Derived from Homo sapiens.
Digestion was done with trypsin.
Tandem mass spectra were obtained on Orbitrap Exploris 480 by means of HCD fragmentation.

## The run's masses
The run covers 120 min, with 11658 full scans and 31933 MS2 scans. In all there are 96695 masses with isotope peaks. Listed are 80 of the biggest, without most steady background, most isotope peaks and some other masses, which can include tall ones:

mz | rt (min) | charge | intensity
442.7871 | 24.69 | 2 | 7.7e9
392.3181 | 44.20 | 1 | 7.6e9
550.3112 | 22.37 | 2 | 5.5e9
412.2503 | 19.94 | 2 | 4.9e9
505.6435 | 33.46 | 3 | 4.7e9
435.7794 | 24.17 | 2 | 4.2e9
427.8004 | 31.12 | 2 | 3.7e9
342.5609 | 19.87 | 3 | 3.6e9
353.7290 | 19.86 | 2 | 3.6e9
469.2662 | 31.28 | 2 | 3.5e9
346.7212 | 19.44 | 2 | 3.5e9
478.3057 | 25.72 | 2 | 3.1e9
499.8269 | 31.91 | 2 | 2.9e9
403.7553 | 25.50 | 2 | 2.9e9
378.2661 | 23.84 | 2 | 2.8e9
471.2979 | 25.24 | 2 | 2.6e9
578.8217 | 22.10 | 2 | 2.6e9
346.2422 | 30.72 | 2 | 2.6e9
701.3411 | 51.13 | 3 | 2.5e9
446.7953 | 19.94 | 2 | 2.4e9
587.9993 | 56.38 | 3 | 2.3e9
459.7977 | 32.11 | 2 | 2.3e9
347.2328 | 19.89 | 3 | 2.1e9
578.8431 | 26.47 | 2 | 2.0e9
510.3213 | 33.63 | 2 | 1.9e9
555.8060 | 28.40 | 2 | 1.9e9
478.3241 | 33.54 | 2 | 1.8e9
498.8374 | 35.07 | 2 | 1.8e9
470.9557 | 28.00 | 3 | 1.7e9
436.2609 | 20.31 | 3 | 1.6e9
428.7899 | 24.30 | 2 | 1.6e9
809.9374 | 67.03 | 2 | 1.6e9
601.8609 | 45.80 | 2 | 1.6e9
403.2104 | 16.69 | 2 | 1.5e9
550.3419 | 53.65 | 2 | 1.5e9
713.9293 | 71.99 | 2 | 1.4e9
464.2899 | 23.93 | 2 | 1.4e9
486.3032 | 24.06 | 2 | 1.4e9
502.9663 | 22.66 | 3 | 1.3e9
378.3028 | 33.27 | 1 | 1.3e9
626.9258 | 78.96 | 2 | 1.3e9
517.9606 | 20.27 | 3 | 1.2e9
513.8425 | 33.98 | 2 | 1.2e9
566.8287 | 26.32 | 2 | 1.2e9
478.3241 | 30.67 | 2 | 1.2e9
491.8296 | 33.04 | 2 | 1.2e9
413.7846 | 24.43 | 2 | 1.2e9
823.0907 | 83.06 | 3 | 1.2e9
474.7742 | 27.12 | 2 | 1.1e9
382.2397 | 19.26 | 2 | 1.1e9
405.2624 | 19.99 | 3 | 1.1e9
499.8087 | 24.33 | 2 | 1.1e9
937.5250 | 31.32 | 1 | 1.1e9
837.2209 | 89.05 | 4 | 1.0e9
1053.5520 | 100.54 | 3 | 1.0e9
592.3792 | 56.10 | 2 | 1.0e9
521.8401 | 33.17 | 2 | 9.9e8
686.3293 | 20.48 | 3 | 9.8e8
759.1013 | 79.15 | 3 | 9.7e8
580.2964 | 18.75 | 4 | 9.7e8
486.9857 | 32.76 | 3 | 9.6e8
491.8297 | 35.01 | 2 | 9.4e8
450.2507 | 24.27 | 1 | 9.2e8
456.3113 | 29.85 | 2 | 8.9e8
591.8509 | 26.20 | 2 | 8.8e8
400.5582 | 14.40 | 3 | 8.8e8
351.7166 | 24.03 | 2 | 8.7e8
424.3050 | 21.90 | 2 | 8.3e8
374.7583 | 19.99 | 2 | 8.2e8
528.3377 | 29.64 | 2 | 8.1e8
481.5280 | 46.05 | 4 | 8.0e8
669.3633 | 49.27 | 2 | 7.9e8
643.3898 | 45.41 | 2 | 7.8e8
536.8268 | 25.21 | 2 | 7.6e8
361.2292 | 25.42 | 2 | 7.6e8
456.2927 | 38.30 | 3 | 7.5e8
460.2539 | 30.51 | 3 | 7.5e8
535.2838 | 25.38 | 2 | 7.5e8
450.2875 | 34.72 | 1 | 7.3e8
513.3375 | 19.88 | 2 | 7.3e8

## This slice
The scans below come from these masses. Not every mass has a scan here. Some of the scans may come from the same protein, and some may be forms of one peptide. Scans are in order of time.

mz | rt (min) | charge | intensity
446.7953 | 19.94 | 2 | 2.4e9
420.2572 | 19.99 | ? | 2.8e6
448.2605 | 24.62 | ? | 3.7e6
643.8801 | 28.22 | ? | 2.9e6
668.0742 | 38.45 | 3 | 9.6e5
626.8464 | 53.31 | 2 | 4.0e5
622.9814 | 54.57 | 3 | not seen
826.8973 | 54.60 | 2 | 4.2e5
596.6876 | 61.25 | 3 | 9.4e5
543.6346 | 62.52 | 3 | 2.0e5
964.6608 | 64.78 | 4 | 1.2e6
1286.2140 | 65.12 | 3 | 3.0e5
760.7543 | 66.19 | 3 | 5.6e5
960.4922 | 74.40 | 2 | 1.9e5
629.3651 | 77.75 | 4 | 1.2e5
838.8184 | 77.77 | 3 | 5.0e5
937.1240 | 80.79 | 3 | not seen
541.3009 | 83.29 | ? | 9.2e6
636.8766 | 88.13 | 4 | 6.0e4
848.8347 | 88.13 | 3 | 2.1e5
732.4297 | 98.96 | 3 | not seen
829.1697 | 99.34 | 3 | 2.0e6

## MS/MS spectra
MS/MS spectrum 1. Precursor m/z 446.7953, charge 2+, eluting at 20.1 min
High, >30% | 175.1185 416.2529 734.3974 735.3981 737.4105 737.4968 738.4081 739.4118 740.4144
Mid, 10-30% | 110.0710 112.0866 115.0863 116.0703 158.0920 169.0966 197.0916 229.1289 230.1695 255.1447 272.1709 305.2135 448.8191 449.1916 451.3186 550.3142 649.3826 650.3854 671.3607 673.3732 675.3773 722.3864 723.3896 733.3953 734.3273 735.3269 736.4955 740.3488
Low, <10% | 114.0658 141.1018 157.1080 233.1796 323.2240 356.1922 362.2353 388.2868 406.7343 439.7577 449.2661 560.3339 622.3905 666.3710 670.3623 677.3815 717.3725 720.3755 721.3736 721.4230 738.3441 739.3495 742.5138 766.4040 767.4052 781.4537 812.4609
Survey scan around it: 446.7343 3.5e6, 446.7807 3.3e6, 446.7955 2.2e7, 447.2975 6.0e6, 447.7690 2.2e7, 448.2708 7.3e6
Proposed peptides: none found

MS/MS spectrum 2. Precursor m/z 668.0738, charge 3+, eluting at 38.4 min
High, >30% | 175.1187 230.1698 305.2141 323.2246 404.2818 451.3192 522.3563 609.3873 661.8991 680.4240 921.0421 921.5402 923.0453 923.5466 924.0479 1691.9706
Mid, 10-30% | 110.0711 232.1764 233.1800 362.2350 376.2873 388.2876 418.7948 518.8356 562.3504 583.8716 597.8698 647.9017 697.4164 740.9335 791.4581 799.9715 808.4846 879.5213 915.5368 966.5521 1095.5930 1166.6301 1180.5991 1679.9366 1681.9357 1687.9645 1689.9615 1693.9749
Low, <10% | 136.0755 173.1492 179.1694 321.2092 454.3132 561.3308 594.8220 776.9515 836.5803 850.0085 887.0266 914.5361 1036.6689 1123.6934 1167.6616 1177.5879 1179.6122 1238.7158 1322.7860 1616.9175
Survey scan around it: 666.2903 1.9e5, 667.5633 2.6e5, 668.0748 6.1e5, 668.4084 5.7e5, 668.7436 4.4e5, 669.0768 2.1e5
Proposed peptides:
1. [+304.2071]-VK[+304.2071]AESAQASAK[+304.2071]	very high
From: Guanylate-binding protein 1 (GBP1, P32455) (or a close relative)
Assigned peaks:
305.2141	intact tag
376.2873	a1
404.2818	b1
418.7948	b2++
451.3192	y1
454.3132	b3++
518.8356	b4++
522.3563	y2
562.3504	b5++
597.8698	b6++
609.3873	y3
661.8991	b7++
680.4240	y4
697.4164	b8++
740.9335	b9++
791.4581	y5-NH3
799.9715	y10++
808.4846	y5
836.5803	b2
879.5213	y6
966.5521	y7
1036.6689	b4
1095.5930	y8
1123.6934	b5
1166.6301	y9
1322.7860	b7

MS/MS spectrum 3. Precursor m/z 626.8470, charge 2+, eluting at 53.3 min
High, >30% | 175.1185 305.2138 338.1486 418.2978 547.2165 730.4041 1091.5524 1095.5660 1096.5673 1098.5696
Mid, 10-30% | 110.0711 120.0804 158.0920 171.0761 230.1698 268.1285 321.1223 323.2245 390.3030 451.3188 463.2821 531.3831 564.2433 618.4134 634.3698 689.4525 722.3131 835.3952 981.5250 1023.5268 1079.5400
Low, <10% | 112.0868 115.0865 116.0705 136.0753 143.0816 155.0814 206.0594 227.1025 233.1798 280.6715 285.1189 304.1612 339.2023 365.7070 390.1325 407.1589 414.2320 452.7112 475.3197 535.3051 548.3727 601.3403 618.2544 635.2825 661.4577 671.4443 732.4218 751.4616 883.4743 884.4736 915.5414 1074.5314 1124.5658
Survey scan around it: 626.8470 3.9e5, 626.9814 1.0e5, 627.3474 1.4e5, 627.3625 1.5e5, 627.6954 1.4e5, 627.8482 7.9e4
Proposed peptides:
1. [+304.2071]-IISAPEM[+31.9898]R	high
From: Insulin-like growth factor-binding protein 5 (IGFBP5, P24593)
Assigned peaks:
112.0868	R-NH3 immonium
158.0920	y1-NH3
175.1185	y1
305.2138	intact tag
321.1223	y2-NH3
338.1486	y2
390.1325	PEM[+31.9898] internal
390.3030	a1
418.2978	b1
531.3831	b2
547.2165	y4-NH3
564.2433	y4
618.2544	y5-NH3
618.4134	b3
635.2825	y5
661.4577	a4
671.4443	b4-H2O
689.4525	b4
722.3131	y6
835.3952	y7
915.5414	b6

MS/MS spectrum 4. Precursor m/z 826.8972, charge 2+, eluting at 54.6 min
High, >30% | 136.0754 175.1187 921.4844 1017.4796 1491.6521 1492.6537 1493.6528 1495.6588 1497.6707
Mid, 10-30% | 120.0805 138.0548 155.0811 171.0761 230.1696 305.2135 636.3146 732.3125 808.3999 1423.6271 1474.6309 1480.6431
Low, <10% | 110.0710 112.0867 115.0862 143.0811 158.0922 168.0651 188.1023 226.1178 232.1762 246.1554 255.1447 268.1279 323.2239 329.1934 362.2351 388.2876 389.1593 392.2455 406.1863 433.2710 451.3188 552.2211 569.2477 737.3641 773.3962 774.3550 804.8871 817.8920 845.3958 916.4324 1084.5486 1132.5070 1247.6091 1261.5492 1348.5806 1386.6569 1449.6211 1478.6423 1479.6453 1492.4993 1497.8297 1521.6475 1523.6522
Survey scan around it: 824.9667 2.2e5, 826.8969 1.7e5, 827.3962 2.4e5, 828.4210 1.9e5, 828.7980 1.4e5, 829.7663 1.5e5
Proposed peptides:
1. [+304.2071]-SEDTALYYC[+57.0215]AR	very high
Assigned peaks:
112.0867	R-NH3 immonium
136.0754	Y immonium
158.0922	y1-NH3
175.1187	y1
246.1554	y2
305.2135	intact tag
389.1593	y3-NH3
392.2455	b1
406.1863	y3
552.2211	y4-NH3
569.2477	y4
636.3146	b3
732.3125	y5
737.3641	b4
808.3999	b5
817.8920	precursor-H2O++
845.3958	y6
916.4324	y7
921.4844	b6
1017.4796	y8
1084.5486	b7
1132.5070	y9
1247.6091	b8
1261.5492	y10

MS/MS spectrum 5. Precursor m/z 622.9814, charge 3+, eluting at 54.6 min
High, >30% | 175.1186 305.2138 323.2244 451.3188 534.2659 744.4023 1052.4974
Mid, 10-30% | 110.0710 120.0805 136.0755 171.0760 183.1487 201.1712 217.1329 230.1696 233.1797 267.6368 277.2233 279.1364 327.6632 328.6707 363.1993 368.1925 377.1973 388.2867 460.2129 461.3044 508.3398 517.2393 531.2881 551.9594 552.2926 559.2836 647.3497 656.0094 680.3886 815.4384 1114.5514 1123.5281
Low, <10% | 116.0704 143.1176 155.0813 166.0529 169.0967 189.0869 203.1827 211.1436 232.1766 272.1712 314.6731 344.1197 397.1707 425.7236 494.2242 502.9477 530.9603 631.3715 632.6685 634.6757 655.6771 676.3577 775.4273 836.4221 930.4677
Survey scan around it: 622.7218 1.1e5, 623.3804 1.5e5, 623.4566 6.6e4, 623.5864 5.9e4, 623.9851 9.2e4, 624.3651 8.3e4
Proposed peptides:
1. SESRVPPPSDAPLPFDR	very high
From: Complement C1q tumor necrosis factor-related protein 5 (C1QTNF5, Q9BXJ0)
Assigned peaks:
120.0805	F immonium
169.0967	AP internal
175.1186	y1
183.1487	PL-CO internal
189.0869	a2
211.1436	PL internal
267.6368	y4++
328.6707	b6++
368.1925	b7-H2O++
377.1973	b7++
397.1707	PPSD internal
425.7236	b8++
460.2129	b4
494.2242	PPPSD internal
517.2393	y4-NH3
531.2881	a5
534.2659	y4
559.2836	b5
647.3497	y5
744.4023	y6
815.4384	y7
930.4677	y8
1052.4974	b10
1114.5514	y10
1123.5281	b11

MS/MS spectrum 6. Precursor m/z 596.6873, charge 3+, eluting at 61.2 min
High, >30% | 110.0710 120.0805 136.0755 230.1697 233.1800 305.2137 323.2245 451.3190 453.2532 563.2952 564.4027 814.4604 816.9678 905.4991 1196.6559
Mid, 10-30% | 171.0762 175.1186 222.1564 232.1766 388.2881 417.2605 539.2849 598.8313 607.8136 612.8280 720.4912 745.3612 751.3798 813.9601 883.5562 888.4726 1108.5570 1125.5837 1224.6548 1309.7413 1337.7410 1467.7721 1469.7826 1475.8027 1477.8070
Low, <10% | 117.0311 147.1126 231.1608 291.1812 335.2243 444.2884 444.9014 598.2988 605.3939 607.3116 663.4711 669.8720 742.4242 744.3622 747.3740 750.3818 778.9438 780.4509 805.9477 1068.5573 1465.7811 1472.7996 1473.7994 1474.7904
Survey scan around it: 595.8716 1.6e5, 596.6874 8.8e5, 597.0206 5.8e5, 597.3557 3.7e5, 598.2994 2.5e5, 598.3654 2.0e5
Proposed peptides:
1. [+304.2071]-RLSEDYGVLK[+304.2071]	very high
From: Peroxiredoxin-2 (PRDX2, P32119)
Assigned peaks:
136.0755	Y immonium
231.1608	b1++
305.2137	intact tag
451.3190	y1
453.2532	b5++
563.2952	b7++
564.4027	y2
598.8313	y8-H2O++
612.8280	b8++
663.4711	y3
720.4912	y4
883.5562	y5
888.4726	b5-NH3
905.4991	b5
1068.5573	b6
1108.5570	b7-NH3
1125.5837	b7
1196.6559	y8-H2O
1224.6548	b8
1309.7413	a9
1337.7410	b9

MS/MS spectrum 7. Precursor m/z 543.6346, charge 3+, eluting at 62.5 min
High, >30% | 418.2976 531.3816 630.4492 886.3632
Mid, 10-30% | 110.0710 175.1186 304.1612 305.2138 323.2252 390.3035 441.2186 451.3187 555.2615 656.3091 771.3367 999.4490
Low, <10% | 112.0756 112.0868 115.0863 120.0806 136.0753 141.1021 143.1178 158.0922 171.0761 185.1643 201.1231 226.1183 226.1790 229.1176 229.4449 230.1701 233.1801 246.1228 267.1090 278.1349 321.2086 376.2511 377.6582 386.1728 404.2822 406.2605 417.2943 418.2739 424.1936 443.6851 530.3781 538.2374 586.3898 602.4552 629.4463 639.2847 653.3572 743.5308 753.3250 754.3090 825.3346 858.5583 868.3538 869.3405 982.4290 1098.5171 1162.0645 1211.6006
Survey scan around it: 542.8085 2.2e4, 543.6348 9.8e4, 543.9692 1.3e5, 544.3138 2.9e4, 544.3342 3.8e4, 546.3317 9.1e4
Proposed peptides:
1. [+304.2071]-ILVLDDTNHER	very high
From: 2',3'-cyclic-nucleotide 3'-phosphodiesterase (CNP, P09543)
Assigned peaks:
110.0710	H immonium
112.0868	R-NH3 immonium
158.0922	y1-NH3
175.1186	y1
201.1231	LD-CO internal
229.1176	LD internal
267.1090	HE internal
278.1349	y4++
304.1612	y2
305.2138	intact tag
377.6582	y6-NH3++
386.1728	y6++
390.3035	a1
418.2976	b1
424.1936	y3-NH3
441.2186	y3
443.6851	y7++
531.3816	b2
538.2374	y4-NH3
555.2615	y4
602.4552	a3
630.4492	b3
639.2847	y5-NH3
656.3091	y5
743.5308	b4
753.3250	y6-H2O
754.3090	y6-NH3
771.3367	y6
858.5583	b5
868.3538	y7-H2O
869.3405	y7-NH3
886.3632	y7
982.4290	y8-NH3
999.4490	y8
1098.5171	y9
1211.6006	y10

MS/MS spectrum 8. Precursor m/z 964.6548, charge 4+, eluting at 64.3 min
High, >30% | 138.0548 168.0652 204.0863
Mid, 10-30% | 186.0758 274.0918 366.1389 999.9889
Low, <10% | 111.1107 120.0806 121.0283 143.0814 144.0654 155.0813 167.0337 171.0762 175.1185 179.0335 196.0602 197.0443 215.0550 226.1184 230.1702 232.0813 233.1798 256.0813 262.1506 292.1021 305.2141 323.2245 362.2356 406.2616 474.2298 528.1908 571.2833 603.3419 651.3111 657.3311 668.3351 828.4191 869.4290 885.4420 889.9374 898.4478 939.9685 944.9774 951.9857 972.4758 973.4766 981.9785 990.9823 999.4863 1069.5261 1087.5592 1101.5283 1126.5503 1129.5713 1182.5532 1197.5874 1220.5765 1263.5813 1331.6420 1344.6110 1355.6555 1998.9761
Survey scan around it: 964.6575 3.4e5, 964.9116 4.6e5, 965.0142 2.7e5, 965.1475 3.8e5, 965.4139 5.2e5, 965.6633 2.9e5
Proposed peptides:
1. [+304.2071]-FENQTGFPPPDSR with an N-glycan of about 2060 Da, composition not settled	high
From: Versican core protein (VCAN, P13611)
Assigned peaks:
120.0806	F immonium
138.0548	ox HexNAc fragment
144.0654	ox HexNAc fragment
168.0652	ox HexNAc-2H2O
175.1185	y1
186.0758	ox HexNAc-H2O
204.0863	ox HexNAc
262.1506	y2
274.0918	ox NeuAc-H2O
292.1021	ox NeuAc
305.2141	intact tag
366.1389	ox HexHexNAc
474.2298	y4
528.1908	ox Hex2HexNAc
571.2833	y5
651.3111	y6-NH3
668.3351	y6
898.4478	Y0++
973.4766	y9
999.9889	Y1++
1101.5283	y10
1182.5532	Y3++
1263.5813	Y4++
1344.6110	y12
1998.9761	Y1

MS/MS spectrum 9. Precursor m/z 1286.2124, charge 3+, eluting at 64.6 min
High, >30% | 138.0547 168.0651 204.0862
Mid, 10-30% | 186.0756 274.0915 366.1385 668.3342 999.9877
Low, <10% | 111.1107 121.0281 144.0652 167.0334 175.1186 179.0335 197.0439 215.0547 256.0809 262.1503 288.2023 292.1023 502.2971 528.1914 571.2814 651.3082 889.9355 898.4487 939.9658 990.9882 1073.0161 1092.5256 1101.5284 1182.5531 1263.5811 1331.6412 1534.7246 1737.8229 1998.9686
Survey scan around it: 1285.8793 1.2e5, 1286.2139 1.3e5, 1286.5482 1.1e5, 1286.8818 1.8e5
Proposed peptides:
1. [+304.2071]-FEN[+2059.7349]QTGFPPPDSR via the M+1 peak	high
From: Versican core protein (VCAN, P13611)
Assigned peaks:
138.0547	ox HexNAc fragment
144.0652	ox HexNAc fragment
168.0651	ox HexNAc-2H2O
175.1186	y1
186.0756	ox HexNAc-H2O
204.0862	ox HexNAc
262.1503	y2
274.0915	ox NeuAc-H2O
292.1023	ox NeuAc
366.1385	ox HexHexNAc
528.1914	ox Hex2HexNAc
571.2814	y5
651.3082	y6-NH3
668.3342	y6
898.4487	Y0++
999.9877	Y1++
1073.0161	Y1+Fuc++
1101.5284	y10
1182.5531	Y3++
1263.5811	Y4++
1998.9686	Y1

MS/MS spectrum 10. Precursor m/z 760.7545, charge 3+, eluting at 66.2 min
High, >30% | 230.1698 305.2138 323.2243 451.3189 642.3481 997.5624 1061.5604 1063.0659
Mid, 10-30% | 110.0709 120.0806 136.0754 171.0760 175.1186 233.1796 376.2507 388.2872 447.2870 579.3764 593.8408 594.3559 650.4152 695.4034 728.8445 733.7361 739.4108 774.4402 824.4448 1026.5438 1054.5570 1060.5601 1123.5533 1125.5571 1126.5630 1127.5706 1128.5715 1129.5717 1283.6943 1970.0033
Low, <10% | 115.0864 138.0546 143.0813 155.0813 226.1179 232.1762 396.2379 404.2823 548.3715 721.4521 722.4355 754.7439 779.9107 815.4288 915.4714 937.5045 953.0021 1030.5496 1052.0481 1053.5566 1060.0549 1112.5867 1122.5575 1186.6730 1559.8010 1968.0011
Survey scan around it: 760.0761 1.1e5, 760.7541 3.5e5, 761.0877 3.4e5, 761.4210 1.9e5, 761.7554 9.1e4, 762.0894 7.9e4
Proposed peptides:
1. [+304.2071]-AATSRYTLN[+0.9840]FEAAQK[+304.2071]	very high
From: Versican core protein (VCAN, P13611)
Assigned peaks:
120.0806	F immonium
136.0754	Y immonium
305.2138	intact tag
376.2507	b1
396.2379	b5++
447.2870	b2
451.3189	y1
579.3764	y2
642.3481	b9++
650.4152	y3
721.4521	y4
754.7439	precursor-H2O+++
774.4402	b5-NH3
915.4714	b14++
937.5045	b6-NH3
953.0021	y14++
997.5624	y6
1112.5867	y7
1283.6943	b9
1559.8010	b11

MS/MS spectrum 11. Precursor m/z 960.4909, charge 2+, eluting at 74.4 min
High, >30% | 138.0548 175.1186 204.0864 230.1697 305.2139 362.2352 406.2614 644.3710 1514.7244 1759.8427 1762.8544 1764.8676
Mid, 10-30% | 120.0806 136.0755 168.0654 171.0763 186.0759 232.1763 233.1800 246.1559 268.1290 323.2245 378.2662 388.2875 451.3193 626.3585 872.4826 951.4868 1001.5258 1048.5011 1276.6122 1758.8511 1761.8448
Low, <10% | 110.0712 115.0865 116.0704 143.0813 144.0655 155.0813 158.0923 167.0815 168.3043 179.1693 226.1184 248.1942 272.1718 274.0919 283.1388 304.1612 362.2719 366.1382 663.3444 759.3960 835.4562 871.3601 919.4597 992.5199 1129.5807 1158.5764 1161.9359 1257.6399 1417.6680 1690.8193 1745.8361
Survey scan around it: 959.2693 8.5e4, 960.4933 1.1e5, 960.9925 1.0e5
Proposed peptides:
1. [+304.2071]-TPC[+57.0215]QQELDQVLER	very high
From: Insulin-like growth factor-binding protein 2 (IGFBP2, P18065)
Assigned peaks:
158.0923	y1-NH3
175.1186	y1
304.1612	y2
305.2139	intact tag
378.2662	a1
406.2614	b1
626.3585	y5-H2O
644.3710	y5
663.3444	b3
759.3960	y6
872.4826	y7
919.4597	b5
951.4868	precursor-H2O++
1001.5258	y8
1048.5011	b6
1129.5807	y9
1257.6399	y10
1276.6122	b8
1417.6680	y11
1514.7244	y12

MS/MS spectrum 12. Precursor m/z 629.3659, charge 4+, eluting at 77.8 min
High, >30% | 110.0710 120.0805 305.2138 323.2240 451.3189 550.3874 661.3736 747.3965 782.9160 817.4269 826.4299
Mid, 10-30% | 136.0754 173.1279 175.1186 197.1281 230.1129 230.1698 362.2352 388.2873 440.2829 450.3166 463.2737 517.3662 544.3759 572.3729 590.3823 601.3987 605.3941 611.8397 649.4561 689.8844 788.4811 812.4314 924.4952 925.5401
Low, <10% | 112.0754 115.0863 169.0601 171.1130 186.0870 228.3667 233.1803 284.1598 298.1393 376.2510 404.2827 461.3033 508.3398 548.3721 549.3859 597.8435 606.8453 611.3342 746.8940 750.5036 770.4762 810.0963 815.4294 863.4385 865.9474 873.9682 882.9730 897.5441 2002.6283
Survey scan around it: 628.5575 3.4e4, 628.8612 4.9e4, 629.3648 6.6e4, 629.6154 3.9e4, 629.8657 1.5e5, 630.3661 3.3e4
Proposed peptides:
1. [+304.2071]-VSVPTHPEAVGDASLTVVK[+304.2071]	very high
From: Versican core protein (VCAN, P13611)
Assigned peaks:
110.0710	H immonium
171.1130	AV internal
197.1281	VP internal
284.1598	SVP internal
298.1393	PEA internal
305.2138	intact tag
404.2827	b1
451.3189	y1
463.2737	b6++
550.3874	y2
572.3729	b3-H2O
590.3823	b3
611.8397	b9++
649.4561	y3
661.3736	b10++
689.8844	b11++
747.3965	b12++
750.5036	y4
770.4762	b5-H2O
782.9160	b13++
788.4811	b5
817.4269	b14-H2O++
826.4299	b14++
873.9682	b15-H2O++
882.9730	b15++
897.5441	a6
924.4952	b16-H2O++
925.5401	b6

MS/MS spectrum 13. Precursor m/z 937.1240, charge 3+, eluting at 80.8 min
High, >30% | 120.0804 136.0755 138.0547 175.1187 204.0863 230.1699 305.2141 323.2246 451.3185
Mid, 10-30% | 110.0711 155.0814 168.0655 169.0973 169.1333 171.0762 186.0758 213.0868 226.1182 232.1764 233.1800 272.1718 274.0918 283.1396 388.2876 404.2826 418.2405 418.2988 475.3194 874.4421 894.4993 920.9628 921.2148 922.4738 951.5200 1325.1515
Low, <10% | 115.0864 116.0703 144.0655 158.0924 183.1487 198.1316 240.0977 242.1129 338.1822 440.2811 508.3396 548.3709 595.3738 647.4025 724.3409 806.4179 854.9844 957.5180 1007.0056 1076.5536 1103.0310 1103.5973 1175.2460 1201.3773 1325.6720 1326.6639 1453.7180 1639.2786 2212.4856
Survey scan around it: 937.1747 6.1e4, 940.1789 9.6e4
Proposed peptides: no reliable match

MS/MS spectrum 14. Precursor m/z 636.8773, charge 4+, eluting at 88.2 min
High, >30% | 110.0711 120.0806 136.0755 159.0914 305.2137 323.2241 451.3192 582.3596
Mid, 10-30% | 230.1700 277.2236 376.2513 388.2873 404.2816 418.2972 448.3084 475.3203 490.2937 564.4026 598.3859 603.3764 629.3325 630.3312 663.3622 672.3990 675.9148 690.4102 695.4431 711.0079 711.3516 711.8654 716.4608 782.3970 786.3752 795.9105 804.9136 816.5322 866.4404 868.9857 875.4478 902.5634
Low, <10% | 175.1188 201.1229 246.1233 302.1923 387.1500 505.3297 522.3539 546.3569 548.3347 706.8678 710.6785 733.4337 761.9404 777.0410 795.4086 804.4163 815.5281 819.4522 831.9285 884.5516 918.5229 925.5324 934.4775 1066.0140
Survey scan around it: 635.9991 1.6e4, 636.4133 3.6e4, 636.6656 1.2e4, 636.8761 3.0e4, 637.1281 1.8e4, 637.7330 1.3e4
Proposed peptides:
1. [+304.2071]-AVQSLDK[+304.2071]N[+0.9840]GVDLLMK[+304.2071]	very high
From: Actin-related protein 2/3 complex subunit 5 (ARPC5, O15511)
Assigned peaks:
305.2137	intact tag
376.2513	b1
387.1500	N[+0.9840]GVD internal
451.3192	y1
475.3203	b2
582.3596	y2
603.3764	b3
663.3622	DK[+304.2071]N[+0.9840] internal
672.3990	b4-H2O
675.9148	b7++
690.4102	b4
695.4431	y3
733.4337	b8++
761.9404	b9++
868.9857	b11++
918.5229	b6
925.5324	b12++

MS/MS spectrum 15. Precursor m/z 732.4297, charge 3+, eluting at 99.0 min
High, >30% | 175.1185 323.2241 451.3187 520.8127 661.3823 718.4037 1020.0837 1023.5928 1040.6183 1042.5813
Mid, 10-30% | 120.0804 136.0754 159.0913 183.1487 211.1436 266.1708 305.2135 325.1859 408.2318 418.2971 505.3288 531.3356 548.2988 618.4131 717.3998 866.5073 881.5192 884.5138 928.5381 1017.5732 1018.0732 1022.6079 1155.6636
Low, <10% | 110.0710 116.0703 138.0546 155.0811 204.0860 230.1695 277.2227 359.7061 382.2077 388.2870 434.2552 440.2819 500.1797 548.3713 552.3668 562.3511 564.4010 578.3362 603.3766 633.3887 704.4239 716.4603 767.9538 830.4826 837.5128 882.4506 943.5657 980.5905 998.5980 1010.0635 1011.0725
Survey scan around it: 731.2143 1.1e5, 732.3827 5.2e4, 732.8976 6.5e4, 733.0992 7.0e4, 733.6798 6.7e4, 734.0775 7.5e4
Proposed peptides:
1. [+304.2071]-EGGLGPLNIPLLADVTRR	very high
From: Peroxiredoxin-2 (PRDX2, P32119)
Assigned peaks:
155.0811	GP internal
175.1185	y1
183.1487	PL-CO internal
211.1436	PL internal
266.1708	y4++
305.2135	intact tag
325.1859	PLN internal
382.2077	GPLN internal
434.2552	b1
520.8127	y9++
531.3356	y4
548.2988	b3
633.3887	a4
661.3823	b4
717.3998	y6
718.4037	b5
767.9538	y14++
830.4826	y7
881.5192	y17++
928.5381	b7
943.5657	y8
1022.6079	y9-H2O
1023.5928	y9-NH3
1040.6183	y9
1042.5813	b8
1155.6636	b9

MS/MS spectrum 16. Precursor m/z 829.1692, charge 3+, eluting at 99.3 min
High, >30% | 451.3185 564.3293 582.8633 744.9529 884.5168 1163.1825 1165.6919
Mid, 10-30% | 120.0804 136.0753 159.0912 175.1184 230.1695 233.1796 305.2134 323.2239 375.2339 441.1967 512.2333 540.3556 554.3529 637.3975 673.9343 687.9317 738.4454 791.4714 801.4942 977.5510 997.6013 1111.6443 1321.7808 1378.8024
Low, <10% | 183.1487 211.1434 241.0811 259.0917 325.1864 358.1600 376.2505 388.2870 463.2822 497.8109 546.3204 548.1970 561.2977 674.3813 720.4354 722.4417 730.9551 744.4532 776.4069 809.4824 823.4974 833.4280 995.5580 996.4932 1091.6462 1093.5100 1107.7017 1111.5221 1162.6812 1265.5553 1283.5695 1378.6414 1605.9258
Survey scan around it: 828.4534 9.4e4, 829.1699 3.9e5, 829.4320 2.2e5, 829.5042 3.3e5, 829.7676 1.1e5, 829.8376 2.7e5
Proposed peptides:
1. [+304.2071]-K[+304.2071]E[+14.0157]GGLGPLNIPLLADVTR	high
From: Peroxiredoxin-2 (PRDX2, P32119)
Assigned peaks:
175.1184	y1
183.1487	PL-CO internal
211.1434	PL internal
305.2134	intact tag
325.1864	PLN internal
375.2339	y3
497.8109	b4++
554.3529	b5++
561.2977	y5
582.8633	b6++
674.3813	y6
687.9317	b8++
744.9529	b9++
801.4942	b10++
823.4974	precursor-NH3+++
884.5168	y8
997.6013	y9
1107.7017	b5
1111.6443	y10
1321.7808	y12
1378.8024	y13
1605.9258	y16

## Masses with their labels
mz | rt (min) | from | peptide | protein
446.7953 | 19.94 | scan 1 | unknown | -
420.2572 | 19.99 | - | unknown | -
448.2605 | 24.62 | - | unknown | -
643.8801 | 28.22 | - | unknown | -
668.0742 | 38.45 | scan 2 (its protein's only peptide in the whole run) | [+304.2071]-VK[+304.2071]AESAQASAK[+304.2071] | GBP1 (or a close relative) (rests on one peptide)
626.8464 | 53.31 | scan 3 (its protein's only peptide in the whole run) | [+304.2071]-IISAPEM[+31.9898]R | IGFBP5 (rests on one peptide)
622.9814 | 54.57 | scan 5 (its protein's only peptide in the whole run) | SESRVPPPSDAPLPFDR | C1QTNF5 (rests on one peptide)
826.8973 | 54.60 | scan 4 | [+304.2071]-SEDTALYYC[+57.0215]AR | -
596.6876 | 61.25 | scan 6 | [+304.2071]-RLSEDYGVLK[+304.2071] | PRDX2
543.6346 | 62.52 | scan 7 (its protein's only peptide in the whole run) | [+304.2071]-ILVLDDTNHER | CNP (rests on one peptide)
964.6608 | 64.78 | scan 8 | [+304.2071]-FENQTGFPPPDSR carrying about 2060 Da of N-glycan of unsettled composition | VCAN
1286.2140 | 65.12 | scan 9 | [+304.2071]-FEN[+2059.7349]QTGFPPPDSR via the M+1 peak | VCAN
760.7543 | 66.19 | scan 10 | [+304.2071]-AATSRYTLN[+0.9840]FEAAQK[+304.2071] | VCAN
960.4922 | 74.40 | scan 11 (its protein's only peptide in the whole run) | [+304.2071]-TPC[+57.0215]QQELDQVLER | IGFBP2 (rests on one peptide)
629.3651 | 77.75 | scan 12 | [+304.2071]-VSVPTHPEAVGDASLTVVK[+304.2071] | VCAN
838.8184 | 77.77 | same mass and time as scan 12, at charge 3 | [+304.2071]-VSVPTHPEAVGDASLTVVK[+304.2071] | VCAN
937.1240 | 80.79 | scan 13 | unknown | -
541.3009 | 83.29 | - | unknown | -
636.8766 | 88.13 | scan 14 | [+304.2071]-AVQSLDK[+304.2071]N[+0.9840]GVDLLMK[+304.2071] | ARPC5
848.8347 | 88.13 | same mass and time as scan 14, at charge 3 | [+304.2071]-AVQSLDK[+304.2071]N[+0.9840]GVDLLMK[+304.2071] | ARPC5
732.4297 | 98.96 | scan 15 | [+304.2071]-EGGLGPLNIPLLADVTRR | PRDX2
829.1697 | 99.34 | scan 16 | [+304.2071]-K[+304.2071]E[+14.0157]GGLGPLNIPLLADVTR | PRDX2

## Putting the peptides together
- Scans 6, 15 and 16: 3 peptides of Peroxiredoxin-2 (PRDX2, P32119). These scans cover residues 92-119 of its 198 residues.
- Scans 8, 9, 10 and 12: 3 peptides of Versican core protein (VCAN, P13611). These scans cover residues 101-119, 156-170 and 328-340 of its 3396 residues.